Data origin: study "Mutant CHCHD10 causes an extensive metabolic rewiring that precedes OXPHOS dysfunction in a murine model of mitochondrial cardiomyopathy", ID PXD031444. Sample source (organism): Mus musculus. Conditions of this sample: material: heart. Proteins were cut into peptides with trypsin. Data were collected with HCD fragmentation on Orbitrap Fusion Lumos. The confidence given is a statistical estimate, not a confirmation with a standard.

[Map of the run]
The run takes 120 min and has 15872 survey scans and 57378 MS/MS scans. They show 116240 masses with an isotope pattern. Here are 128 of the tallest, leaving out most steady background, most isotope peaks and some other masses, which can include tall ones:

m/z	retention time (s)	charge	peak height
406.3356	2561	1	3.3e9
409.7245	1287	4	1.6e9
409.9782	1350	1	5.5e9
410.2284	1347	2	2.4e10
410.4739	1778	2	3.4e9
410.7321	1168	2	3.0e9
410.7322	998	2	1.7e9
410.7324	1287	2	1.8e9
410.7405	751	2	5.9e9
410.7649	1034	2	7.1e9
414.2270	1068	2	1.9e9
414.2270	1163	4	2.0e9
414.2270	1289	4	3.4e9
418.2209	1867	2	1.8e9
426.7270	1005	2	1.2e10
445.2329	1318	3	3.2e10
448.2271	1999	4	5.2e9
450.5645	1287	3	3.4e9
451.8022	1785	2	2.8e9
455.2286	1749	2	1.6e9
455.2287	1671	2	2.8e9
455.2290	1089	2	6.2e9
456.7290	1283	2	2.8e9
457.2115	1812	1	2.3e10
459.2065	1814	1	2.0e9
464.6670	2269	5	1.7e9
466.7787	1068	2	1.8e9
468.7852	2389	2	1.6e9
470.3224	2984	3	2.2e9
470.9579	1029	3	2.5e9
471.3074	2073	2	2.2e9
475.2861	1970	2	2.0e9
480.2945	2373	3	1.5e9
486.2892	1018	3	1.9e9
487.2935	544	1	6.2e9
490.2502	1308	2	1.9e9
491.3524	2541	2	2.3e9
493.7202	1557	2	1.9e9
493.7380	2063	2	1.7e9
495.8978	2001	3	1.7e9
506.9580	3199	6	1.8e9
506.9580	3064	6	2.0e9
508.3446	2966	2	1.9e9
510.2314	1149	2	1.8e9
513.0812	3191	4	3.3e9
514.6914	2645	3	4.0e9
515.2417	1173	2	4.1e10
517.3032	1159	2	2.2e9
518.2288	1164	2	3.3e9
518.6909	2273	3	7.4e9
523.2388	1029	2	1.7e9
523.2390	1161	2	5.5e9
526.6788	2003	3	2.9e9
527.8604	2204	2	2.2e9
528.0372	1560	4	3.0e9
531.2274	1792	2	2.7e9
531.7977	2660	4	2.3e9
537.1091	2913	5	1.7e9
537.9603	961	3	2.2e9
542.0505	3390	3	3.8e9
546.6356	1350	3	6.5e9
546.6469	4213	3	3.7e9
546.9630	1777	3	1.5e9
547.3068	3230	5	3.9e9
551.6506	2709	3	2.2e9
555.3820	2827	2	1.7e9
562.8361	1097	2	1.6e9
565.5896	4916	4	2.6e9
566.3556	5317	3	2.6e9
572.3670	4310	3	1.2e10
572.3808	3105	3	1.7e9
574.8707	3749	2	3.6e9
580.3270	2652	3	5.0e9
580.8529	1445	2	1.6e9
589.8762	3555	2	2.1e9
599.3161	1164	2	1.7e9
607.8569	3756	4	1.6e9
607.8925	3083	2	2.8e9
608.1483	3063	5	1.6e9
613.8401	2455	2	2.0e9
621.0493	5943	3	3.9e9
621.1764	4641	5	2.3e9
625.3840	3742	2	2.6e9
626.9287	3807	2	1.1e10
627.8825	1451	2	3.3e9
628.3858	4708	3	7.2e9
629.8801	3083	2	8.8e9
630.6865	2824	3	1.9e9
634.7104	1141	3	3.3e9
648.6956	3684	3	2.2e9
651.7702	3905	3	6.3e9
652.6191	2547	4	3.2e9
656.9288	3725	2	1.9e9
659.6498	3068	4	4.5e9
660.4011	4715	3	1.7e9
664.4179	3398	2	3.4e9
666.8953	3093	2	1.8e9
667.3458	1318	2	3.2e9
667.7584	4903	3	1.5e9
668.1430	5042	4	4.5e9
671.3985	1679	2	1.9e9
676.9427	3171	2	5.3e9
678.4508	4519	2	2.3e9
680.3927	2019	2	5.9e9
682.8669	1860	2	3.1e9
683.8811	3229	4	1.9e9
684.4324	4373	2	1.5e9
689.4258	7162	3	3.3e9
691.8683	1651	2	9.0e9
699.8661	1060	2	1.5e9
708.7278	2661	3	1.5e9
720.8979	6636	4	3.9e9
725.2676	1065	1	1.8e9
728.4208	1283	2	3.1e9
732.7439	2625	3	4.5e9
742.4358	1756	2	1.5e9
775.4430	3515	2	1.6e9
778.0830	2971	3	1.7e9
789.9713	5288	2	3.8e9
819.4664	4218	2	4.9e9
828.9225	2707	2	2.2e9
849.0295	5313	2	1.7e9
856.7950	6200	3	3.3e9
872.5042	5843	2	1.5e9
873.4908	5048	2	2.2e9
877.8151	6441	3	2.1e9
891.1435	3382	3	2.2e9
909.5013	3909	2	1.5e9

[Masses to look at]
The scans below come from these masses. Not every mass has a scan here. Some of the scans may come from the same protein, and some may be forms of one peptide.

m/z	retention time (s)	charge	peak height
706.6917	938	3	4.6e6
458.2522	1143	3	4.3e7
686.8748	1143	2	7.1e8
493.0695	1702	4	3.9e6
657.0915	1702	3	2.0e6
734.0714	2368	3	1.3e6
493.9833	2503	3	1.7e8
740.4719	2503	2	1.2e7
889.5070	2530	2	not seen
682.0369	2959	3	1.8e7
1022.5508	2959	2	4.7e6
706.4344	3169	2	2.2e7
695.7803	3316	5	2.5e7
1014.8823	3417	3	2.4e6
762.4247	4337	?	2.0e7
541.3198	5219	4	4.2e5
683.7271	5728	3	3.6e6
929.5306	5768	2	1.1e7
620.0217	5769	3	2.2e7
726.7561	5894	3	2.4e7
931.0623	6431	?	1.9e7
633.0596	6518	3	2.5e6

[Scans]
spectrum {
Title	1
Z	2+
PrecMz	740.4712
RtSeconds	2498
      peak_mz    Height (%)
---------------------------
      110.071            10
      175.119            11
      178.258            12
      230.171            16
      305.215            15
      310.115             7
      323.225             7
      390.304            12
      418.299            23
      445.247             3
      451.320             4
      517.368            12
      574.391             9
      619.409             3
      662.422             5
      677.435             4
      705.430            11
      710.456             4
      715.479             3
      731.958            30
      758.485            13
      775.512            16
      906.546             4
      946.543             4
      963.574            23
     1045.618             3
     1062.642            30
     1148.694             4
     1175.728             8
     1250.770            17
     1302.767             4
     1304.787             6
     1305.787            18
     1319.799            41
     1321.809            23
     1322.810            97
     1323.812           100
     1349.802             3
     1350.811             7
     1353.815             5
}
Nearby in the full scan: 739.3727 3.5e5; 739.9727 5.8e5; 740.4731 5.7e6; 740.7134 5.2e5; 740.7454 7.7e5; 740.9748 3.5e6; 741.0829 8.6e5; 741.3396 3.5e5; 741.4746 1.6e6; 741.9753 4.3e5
ID: (tmtpro)-LVGMPAK(tmtpro)R - 0.99
From: Stress-70 protein, mitochondrial (Hspa9, P38647)
Interpreted peaks:
y1	175.119
y4	775.512
y5	906.546
y6	963.574
y7	1062.642
b1	418.299
b2	517.368
b3	574.391
b4	705.430
y4-NH3	758.485
y6-NH3	946.543
y7-NH3	1045.618
a1	390.304
a4	677.435
precursor-NH3^2	731.958
tag ion	305.215

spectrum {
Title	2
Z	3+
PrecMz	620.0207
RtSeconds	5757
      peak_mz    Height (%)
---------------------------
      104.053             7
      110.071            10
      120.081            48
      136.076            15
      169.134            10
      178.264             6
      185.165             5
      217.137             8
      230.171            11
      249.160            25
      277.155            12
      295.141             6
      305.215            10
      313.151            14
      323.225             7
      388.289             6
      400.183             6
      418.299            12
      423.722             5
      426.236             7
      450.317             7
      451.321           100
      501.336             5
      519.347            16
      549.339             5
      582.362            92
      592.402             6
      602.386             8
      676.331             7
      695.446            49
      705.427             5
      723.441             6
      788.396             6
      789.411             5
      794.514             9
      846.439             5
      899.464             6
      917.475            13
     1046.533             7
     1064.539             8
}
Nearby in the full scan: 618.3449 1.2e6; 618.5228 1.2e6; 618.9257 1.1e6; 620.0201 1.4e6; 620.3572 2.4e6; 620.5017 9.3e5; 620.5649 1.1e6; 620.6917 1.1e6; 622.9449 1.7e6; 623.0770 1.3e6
ID: LYSPSQIGAFVLMK(tmtpro) - 0.99
From: Stress-70 protein, mitochondrial (Hspa9, P38647)
Interpreted peaks:
y1	451.321
y2	582.362
y3	695.446
y4	794.514
b2	277.155
b6	676.331
b7	789.411
b8	846.439
b9	917.475
b10	1064.539
b9-H2O	899.464
b10-H2O	1046.533
a2	249.160
internal-PSQ-H2O	295.141
internal-PSQ	313.151
internal-SPSQ	400.183
internal-PSQI	426.236
Imm-M	104.053
Imm-F	120.081
Imm-Y	136.076
tag ion	305.215

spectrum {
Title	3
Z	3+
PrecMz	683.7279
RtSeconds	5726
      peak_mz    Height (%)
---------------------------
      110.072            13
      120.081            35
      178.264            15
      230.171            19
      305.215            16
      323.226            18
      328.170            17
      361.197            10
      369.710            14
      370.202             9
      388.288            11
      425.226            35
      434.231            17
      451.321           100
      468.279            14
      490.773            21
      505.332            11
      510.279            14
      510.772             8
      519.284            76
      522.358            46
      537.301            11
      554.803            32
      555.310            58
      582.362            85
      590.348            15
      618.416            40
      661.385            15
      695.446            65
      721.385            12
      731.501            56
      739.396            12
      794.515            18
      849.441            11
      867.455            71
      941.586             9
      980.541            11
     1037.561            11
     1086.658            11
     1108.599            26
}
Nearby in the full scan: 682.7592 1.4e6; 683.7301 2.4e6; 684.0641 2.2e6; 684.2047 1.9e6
Relative to scan 2, the neutral mass is about 191.12 Da heavier. Shared peaks include scan 2's y1, y2, y3 and y4. Shifted by that mass: scan 2's b2 to 468.279 (b1 here), b6 to 867.455 (b5 here), b7 to 980.541 (b6 here), b8 to 1037.561 (b7 here), b9 to 1108.599 (b8 here).
ID: (tmtpro)-YSPSQIGAFVLMK(tmtpro) - 0.99
From: Stress-70 protein, mitochondrial (Hspa9, P38647)
Interpreted peaks:
y1	451.321
y2	582.362
y3	695.446
y4	794.515
y5	941.586
b1	468.279
b2	555.310
b4	739.396
b5	867.455
b6	980.541
b7	1037.561
b8	1108.599
b2-H2O	537.301
b4-H2O	721.385
b5-H2O	849.441
Imm-F	120.081
tag ion	305.215

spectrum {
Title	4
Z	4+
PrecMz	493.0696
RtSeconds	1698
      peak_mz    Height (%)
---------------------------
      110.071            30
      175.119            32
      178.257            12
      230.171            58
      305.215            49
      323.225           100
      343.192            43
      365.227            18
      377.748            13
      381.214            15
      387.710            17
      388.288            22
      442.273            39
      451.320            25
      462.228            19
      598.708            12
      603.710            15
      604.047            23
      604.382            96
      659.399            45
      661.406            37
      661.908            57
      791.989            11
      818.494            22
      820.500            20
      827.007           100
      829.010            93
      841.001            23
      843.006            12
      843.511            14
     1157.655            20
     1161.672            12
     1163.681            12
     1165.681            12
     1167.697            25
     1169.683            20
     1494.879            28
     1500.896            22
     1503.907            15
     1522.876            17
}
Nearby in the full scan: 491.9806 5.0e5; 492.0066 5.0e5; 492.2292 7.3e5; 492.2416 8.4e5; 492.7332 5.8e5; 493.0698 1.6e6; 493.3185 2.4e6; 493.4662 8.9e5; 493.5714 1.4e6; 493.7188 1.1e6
ID: (tmtpro)-HIVK(tmtpro)EFK(tmtpro)R - 0.90
From: Stress-70 protein, mitochondrial (Hspa9, P38647)
Interpreted peaks:
y1	175.119
y3^2	377.748
b1	442.273
Imm-H	110.071
tag ion	305.215

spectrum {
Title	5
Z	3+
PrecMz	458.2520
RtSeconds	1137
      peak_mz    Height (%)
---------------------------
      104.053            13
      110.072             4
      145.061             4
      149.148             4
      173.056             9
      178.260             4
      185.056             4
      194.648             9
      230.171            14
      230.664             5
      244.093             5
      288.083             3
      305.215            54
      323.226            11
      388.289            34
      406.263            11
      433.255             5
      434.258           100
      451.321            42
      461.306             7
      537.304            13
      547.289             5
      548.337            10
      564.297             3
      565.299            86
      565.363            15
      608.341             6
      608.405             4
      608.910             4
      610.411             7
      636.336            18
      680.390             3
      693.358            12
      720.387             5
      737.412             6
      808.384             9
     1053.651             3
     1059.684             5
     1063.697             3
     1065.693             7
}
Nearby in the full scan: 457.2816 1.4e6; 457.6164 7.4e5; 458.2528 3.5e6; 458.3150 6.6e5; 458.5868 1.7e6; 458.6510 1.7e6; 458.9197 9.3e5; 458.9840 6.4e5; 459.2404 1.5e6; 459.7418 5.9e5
ID: (tmtpro)-EMAGDNK(tmtpro) - 0.99
From: Stress-70 protein, mitochondrial (Hspa9, P38647)
Interpreted peaks:
y1	451.321
y2	565.363
y3	680.390
y4	737.412
b1	434.258
b2	565.299
b3	636.336
b4	693.358
b5	808.384
y2-NH3	548.337
y4-NH3	720.387
b2-H2O	547.289
a1	406.263
a2	537.304
a3	608.341
internal-GD-CO	145.061
internal-GD	173.056
internal-AGD	244.093
Imm-M	104.053
tag ion	305.215

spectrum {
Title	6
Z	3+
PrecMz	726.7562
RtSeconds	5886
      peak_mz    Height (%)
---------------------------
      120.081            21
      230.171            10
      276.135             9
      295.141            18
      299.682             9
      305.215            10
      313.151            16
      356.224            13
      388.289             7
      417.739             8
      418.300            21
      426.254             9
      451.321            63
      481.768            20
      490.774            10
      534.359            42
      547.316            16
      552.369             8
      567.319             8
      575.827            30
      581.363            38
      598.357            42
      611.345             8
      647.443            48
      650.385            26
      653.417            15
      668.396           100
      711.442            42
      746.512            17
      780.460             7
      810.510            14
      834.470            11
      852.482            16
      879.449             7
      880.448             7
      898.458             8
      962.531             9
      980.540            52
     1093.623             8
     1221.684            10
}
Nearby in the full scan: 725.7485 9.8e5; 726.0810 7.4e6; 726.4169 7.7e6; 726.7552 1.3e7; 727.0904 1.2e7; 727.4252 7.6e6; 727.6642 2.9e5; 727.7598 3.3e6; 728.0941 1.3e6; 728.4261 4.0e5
ID: (tmtpro)-LYSPSQIGAFVLM(ox)K(tmtpro) - 0.99
From: Stress-70 protein, mitochondrial (Hspa9, P38647)
Interpreted peaks:
y1	451.321
y2	598.357
y2^2	299.682
y3	711.442
y3^2	356.224
y4	810.510
b1	418.300
b2	581.363
b3	668.396
b5	852.482
b6	980.540
b7	1093.623
b9	1221.684
y2-CH4SO	534.359
y3-CH4SO	647.443
y4-CH4SO	746.512
b3-H2O	650.385
b5-H2O	834.470
b6-H2O	962.531
internal-GAF	276.135
internal-PSQ-H2O	295.141
internal-PSQ	313.151
Imm-F	120.081
tag ion	305.215

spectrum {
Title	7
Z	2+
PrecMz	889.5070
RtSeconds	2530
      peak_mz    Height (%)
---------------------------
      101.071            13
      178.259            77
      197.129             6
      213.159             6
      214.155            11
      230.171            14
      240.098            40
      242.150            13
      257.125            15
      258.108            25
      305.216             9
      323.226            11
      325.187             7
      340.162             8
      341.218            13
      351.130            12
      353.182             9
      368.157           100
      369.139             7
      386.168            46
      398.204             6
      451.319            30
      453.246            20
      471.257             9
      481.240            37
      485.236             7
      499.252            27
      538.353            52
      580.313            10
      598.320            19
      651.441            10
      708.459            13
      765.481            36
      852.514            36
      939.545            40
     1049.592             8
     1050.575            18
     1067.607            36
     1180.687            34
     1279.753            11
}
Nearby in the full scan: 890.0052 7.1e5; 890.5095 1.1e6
ID: EQQIVIQSSGGLSK(tmtpro) - 0.99
From: Stress-70 protein, mitochondrial (Hspa9, P38647)
Interpreted peaks:
y1	451.319
y2	538.353
y3	651.441
y4	708.459
y5	765.481
y6	852.514
y7	939.545
y8	1067.607
y9	1180.687
y10	1279.753
b2	258.108
b3	386.168
b4	499.252
b5	598.320
y8-H2O	1049.592
y8-NH3	1050.575
b2-H2O	240.098
b3-H2O	368.157
b3-NH3	369.139
b4-H2O	481.240
b5-H2O	580.313
a4	471.257
internal-IV	213.159
internal-QI-CO	214.155
internal-QI	242.150
internal-QQ	257.125
internal-QIV	341.218
Imm-Q	101.071
tag ion	305.216

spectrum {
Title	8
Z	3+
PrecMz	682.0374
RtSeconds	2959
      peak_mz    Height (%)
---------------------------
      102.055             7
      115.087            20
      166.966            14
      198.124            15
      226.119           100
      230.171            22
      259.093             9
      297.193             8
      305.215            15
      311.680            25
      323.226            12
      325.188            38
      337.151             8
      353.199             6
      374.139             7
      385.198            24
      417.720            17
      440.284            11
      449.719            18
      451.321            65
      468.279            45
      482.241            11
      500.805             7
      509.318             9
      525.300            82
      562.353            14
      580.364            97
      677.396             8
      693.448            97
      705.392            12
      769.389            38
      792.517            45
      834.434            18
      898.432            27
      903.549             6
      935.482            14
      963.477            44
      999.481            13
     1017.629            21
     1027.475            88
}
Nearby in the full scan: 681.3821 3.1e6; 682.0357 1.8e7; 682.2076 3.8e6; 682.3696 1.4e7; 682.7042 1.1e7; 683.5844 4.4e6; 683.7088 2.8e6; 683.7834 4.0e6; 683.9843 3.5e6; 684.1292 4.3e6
ID: (tmtpro)-YGPM(ox)EEPQVIEK(tmtpro) - 0.99
From: Phospholipid hydroperoxide glutathione peroxidase GPX4 (Gpx4, O70325)
Interpreted peaks:
y1	451.321
y2	580.364
y3	693.448
y4	792.517
y6	1017.629
y6^2	509.318
b1	468.279
b2	525.300
b4	769.389
b5	898.432
b6	1027.475
y2-H2O	562.353
y5-NH3	903.549
y6-NH3^2	500.805
b4-CH4SO	705.392
b5-CH4SO	834.434
b6-CH4SO	963.477
a1	440.284
a6	999.481
internal-PQ-CO	198.124
internal-PQ	226.119
internal-EE	259.093
internal-PQV	325.188
internal-PM(ox)E	374.139
Imm-E	102.055
tag ion	305.215

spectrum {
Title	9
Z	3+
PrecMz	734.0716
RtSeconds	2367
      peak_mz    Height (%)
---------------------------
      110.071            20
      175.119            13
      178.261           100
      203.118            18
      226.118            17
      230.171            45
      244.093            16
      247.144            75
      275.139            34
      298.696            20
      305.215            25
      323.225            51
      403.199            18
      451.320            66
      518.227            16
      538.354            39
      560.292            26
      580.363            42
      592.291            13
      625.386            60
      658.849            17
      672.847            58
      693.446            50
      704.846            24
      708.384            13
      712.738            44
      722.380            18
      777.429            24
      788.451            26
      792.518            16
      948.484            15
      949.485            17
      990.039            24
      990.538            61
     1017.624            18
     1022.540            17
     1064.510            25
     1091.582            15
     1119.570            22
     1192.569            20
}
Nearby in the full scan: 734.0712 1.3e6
Compared with scan 8, this peptide measures about 156.10 Da heavier. Shared peaks include scan 8's y1, y2, y3, y4 and y6.
ID: (tmtpro)-RYGPM(ox)EEPQVIEK(tmtpro) - 0.90
From: Phospholipid hydroperoxide glutathione peroxidase GPX4 (Gpx4, O70325)
Interpreted peaks:
y1	451.320
y2	580.363
y3	693.446
y4	792.518
y6	1017.624
b7^2	592.291
b9^2	704.846
b6-CH4SO	990.538
b7-CH4SO	1119.570
precursor-CH4SO^3	712.738
tag ion	305.215

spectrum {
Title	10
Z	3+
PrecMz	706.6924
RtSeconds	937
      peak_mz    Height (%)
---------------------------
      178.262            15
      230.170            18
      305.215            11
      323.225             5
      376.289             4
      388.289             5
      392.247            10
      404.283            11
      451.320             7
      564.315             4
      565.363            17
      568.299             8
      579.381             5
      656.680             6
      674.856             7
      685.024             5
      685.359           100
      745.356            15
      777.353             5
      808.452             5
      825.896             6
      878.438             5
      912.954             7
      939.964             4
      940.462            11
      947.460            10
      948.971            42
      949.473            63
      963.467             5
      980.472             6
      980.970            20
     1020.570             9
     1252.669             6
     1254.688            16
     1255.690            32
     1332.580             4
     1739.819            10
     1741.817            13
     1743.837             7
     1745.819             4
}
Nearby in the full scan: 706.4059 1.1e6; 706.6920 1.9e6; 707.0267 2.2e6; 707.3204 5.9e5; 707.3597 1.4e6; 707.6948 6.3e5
ID: (tmtpro)-VC(cam)QGEREM(ox)AGDNK(tmtpro) - 0.90
From: Stress-70 protein, mitochondrial (Hspa9, P38647)
Interpreted peaks:
y1	451.320
y2	565.363
y5	808.452
b1	404.283
b2	564.315
b5	878.438
b11^2	777.353
a1	376.289
precursor-CH4SO^3	685.359
tag ion	305.215

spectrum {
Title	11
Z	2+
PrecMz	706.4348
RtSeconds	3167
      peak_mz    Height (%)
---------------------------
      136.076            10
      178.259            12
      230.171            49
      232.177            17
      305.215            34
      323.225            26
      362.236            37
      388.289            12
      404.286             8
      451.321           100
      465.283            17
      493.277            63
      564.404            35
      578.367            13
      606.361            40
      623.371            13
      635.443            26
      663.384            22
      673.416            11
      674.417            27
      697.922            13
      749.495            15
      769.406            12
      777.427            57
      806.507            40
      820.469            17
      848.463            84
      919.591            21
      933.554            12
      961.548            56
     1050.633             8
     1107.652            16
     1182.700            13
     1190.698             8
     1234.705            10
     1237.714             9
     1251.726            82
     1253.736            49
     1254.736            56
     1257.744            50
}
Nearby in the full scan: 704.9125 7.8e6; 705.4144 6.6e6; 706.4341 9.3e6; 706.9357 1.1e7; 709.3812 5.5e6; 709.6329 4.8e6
ID: (tmtpro)-GMLGNAIK(tmtpro) - 0.99
From: Phospholipid hydroperoxide glutathione peroxidase GPX4 (Gpx4, O70325)
Interpreted peaks:
y1	451.321
y2	564.404
y3	635.443
y5	806.507
y6	919.591
y7	1050.633
b1	362.236
b2	493.277
b3	606.361
b4	663.384
b5	777.427
b6	848.463
b7	961.548
a2	465.283
a3	578.367
a6	820.469
a7	933.554
precursor-NH3^2	697.922
tag ion	305.215

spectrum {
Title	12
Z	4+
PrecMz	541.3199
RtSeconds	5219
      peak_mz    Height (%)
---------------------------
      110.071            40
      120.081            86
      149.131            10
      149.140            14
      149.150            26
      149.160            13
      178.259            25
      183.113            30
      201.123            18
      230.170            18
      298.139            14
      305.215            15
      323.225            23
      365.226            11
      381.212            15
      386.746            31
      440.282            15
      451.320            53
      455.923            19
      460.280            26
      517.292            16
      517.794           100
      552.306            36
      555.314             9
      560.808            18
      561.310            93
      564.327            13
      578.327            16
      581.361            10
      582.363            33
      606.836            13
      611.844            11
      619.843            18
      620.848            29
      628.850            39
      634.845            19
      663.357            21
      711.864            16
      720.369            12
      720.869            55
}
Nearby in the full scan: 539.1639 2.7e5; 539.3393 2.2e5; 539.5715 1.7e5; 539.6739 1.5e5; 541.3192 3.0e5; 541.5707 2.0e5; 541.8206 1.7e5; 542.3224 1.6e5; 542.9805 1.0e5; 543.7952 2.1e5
Against scan 2, this peptide measures about 304.21 Da heavier. Recurring here: scan 2's y1 and y2. Shifted by that mass: that scan's b2 to 581.361.
ID: (tmtpro)-LYSPSQIGAFVLMK(tmtpro) - 0.60
From: Stress-70 protein, mitochondrial (Hspa9, P38647), if the peptide is right
Interpreted peaks:
y1	451.320
y2	582.363
b2	581.361
Imm-F	120.081
tag ion	305.215

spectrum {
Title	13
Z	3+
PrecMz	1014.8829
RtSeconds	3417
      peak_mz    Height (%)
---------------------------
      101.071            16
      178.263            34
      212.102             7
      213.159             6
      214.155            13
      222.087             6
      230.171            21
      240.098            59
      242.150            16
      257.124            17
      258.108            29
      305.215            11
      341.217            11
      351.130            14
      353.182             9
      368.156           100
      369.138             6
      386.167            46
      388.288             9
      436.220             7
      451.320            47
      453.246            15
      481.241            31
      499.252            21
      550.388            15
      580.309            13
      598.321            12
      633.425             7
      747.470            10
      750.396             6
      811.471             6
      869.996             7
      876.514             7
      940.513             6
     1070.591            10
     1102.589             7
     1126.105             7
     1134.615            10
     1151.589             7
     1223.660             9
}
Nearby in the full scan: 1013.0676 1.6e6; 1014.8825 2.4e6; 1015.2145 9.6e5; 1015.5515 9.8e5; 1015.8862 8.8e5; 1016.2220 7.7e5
Relative to scan 7, this peptide measures about 1264.63 Da heavier. Shared peaks include scan 7's b2, b3, b4, b5 and y1.
ID: EQQIVIQSSGGLSK(tmtpro)DDIENM(ox)VK(tmtpro) - 0.90
From: Stress-70 protein, mitochondrial (Hspa9, P38647)
Interpreted peaks:
y1	451.320
y2	550.388
y4	811.471
y5	940.513
y15^2	1102.589
b2	258.108
b3	386.167
b4	499.252
b5	598.321
y3-CH4SO	633.425
y4-CH4SO	747.470
y5-CH4SO	876.514
y7-NH3	1151.589
y15-CH4SO^2	1070.591
b2-H2O	240.098
b3-H2O	368.156
b3-NH3	369.138
b4-H2O	481.241
b5-H2O	580.309
internal-IV	213.159
internal-QI-CO	214.155
internal-QI	242.150
internal-QQ	257.124
internal-QIV	341.217
internal-SK(tmtpro)DD	750.396
Imm-Q	101.071
tag ion	305.215

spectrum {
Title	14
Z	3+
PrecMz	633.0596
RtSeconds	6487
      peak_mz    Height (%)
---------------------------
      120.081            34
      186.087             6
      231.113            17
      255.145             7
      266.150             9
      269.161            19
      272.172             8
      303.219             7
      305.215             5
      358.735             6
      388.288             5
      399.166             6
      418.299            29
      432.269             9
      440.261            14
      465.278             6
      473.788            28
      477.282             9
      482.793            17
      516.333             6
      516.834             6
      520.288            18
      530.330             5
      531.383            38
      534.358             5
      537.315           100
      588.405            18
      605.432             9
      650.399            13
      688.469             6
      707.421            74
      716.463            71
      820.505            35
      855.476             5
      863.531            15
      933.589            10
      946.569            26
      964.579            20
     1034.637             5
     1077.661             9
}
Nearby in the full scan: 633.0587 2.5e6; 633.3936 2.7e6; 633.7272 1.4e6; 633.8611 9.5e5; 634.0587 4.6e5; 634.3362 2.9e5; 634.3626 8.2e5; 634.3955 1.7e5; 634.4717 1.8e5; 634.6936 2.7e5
ID: (tmtpro)-LLGQFTLIGIPPAPR - 0.99
From: Stress-70 protein, mitochondrial (Hspa9, P38647)
Interpreted peaks:
y2	272.172
y4	440.261
y5	537.315
y5^2	269.161
y6	650.399
y7	707.421
y8	820.505
y9	933.589
y10	1034.637
b1	418.299
b2	531.383
b3	588.405
b4	716.463
b5	863.531
b6	964.579
b7	1077.661
y2-NH3	255.145
y5-NH3	520.288
b6-H2O	946.569
a4	688.469
internal-GQ	186.087
internal-PPA	266.150
Imm-F	120.081
tag ion	305.215

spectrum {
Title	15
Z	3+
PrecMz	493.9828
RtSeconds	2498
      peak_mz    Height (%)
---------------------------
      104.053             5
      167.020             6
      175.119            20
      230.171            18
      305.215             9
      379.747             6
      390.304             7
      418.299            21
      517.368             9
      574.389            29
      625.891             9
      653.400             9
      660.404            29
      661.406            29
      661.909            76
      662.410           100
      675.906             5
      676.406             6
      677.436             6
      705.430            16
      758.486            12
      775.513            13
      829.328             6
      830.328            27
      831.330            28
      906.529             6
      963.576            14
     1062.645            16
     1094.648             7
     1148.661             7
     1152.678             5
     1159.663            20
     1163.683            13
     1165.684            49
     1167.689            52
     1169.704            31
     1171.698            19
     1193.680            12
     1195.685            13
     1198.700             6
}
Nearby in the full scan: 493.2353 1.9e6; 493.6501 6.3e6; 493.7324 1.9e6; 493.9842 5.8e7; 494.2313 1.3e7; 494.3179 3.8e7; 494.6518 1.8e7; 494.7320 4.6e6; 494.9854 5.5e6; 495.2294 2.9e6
The same neutral mass as scan 1, in a different charge state and at about the same time. Recurring here: scan 1's b1, b2, b3, b4, y1, y4, y6 and y7.
ID: (tmtpro)-LVGMPAK(tmtpro)R - 0.99
From: Stress-70 protein, mitochondrial (Hspa9, P38647)
Interpreted peaks:
y1	175.119
y4	775.513
y6	963.576
y7	1062.645
b1	418.299
b2	517.368
b3	574.389
b4	705.430
y4-NH3	758.486
y4-NH3^2	379.747
a1	390.304
a4	677.436
Imm-M	104.053
tag ion	305.215

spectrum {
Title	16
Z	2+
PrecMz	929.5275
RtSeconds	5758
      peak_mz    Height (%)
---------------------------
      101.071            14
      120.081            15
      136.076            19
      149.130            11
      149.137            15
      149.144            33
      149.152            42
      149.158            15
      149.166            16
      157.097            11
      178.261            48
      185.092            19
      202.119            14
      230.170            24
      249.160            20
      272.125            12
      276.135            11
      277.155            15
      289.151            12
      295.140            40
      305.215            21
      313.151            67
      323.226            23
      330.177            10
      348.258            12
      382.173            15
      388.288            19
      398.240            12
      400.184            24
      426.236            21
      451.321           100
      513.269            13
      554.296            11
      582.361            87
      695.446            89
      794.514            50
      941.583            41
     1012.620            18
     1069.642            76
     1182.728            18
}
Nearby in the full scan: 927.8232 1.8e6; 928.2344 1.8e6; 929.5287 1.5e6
Same neutral mass as scan 2, in a different charge state and at about the same time. Recurring here: that scan's b2, y1, y2, y3 and y4.
ID: LYSPSQIGAFVLMK(tmtpro) - 0.99
From: Stress-70 protein, mitochondrial (Hspa9, P38647)
Interpreted peaks:
y1	451.321
y2	582.361
y3	695.446
y4	794.514
y5	941.583
y6	1012.620
y7	1069.642
y8	1182.728
b2	277.155
a2	249.160
internal-SP-CO	157.097
internal-SP	185.092
internal-SPS	272.125
internal-GAF	276.135
internal-PSQ-H2O	295.140
internal-PSQ	313.151
internal-SPSQ	400.184
internal-PSQI	426.236
internal-PSQIGA	554.296
Imm-Q	101.071
Imm-F	120.081
Imm-Y	136.076
tag ion	305.215

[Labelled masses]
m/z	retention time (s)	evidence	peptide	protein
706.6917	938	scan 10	(tmtpro)-VC(cam)QGEREM(ox)AGDNK(tmtpro)	Hspa9
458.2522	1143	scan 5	(tmtpro)-EMAGDNK(tmtpro)	Hspa9
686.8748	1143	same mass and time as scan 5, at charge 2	(tmtpro)-EMAGDNK(tmtpro)	Hspa9
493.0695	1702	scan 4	(tmtpro)-HIVK(tmtpro)EFK(tmtpro)R	Hspa9
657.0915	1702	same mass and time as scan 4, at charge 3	(tmtpro)-HIVK(tmtpro)EFK(tmtpro)R	Hspa9
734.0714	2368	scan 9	(tmtpro)-RYGPM(ox)EEPQVIEK(tmtpro)	Gpx4
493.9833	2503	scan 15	(tmtpro)-LVGMPAK(tmtpro)R	Hspa9
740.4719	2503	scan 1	(tmtpro)-LVGMPAK(tmtpro)R	Hspa9
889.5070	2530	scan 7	EQQIVIQSSGGLSK(tmtpro)	Hspa9
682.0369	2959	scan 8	(tmtpro)-YGPM(ox)EEPQVIEK(tmtpro)	Gpx4
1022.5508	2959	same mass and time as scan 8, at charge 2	(tmtpro)-YGPM(ox)EEPQVIEK(tmtpro)	Gpx4
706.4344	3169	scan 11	(tmtpro)-GMLGNAIK(tmtpro)	Gpx4
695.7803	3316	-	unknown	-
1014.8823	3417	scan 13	EQQIVIQSSGGLSK(tmtpro)DDIENM(ox)VK(tmtpro)	Hspa9
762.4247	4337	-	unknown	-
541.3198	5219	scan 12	(tmtpro)-LYSPSQIGAFVLMK(tmtpro) (uncertain)	Hspa9, if the peptide is right
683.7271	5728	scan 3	(tmtpro)-YSPSQIGAFVLMK(tmtpro)	Hspa9
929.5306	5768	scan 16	LYSPSQIGAFVLMK(tmtpro)	Hspa9
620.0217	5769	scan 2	LYSPSQIGAFVLMK(tmtpro)	Hspa9
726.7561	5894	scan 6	(tmtpro)-LYSPSQIGAFVLM(ox)K(tmtpro)	Hspa9
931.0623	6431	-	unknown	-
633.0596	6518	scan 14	(tmtpro)-LLGQFTLIGIPPAPR	Hspa9

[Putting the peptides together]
- Scans 1, 2, 3, 4, 5, 6, 7, 10, 13, 14, 15 and 16: 9 peptides of Stress-70 protein, mitochondrial (Hspa9, P38647). These scans cover residues 100-107, 160-173, 285-292, 486-513 and 542-563 of its 679 residues. Scan 12 may belong here too.
- Scans 8, 9 and 11: 3 peptides of Phospholipid hydroperoxide glutathione peroxidase GPX4 (Gpx4, O70325). These scans cover residues 155-162 and 179-191 of its 197 residues.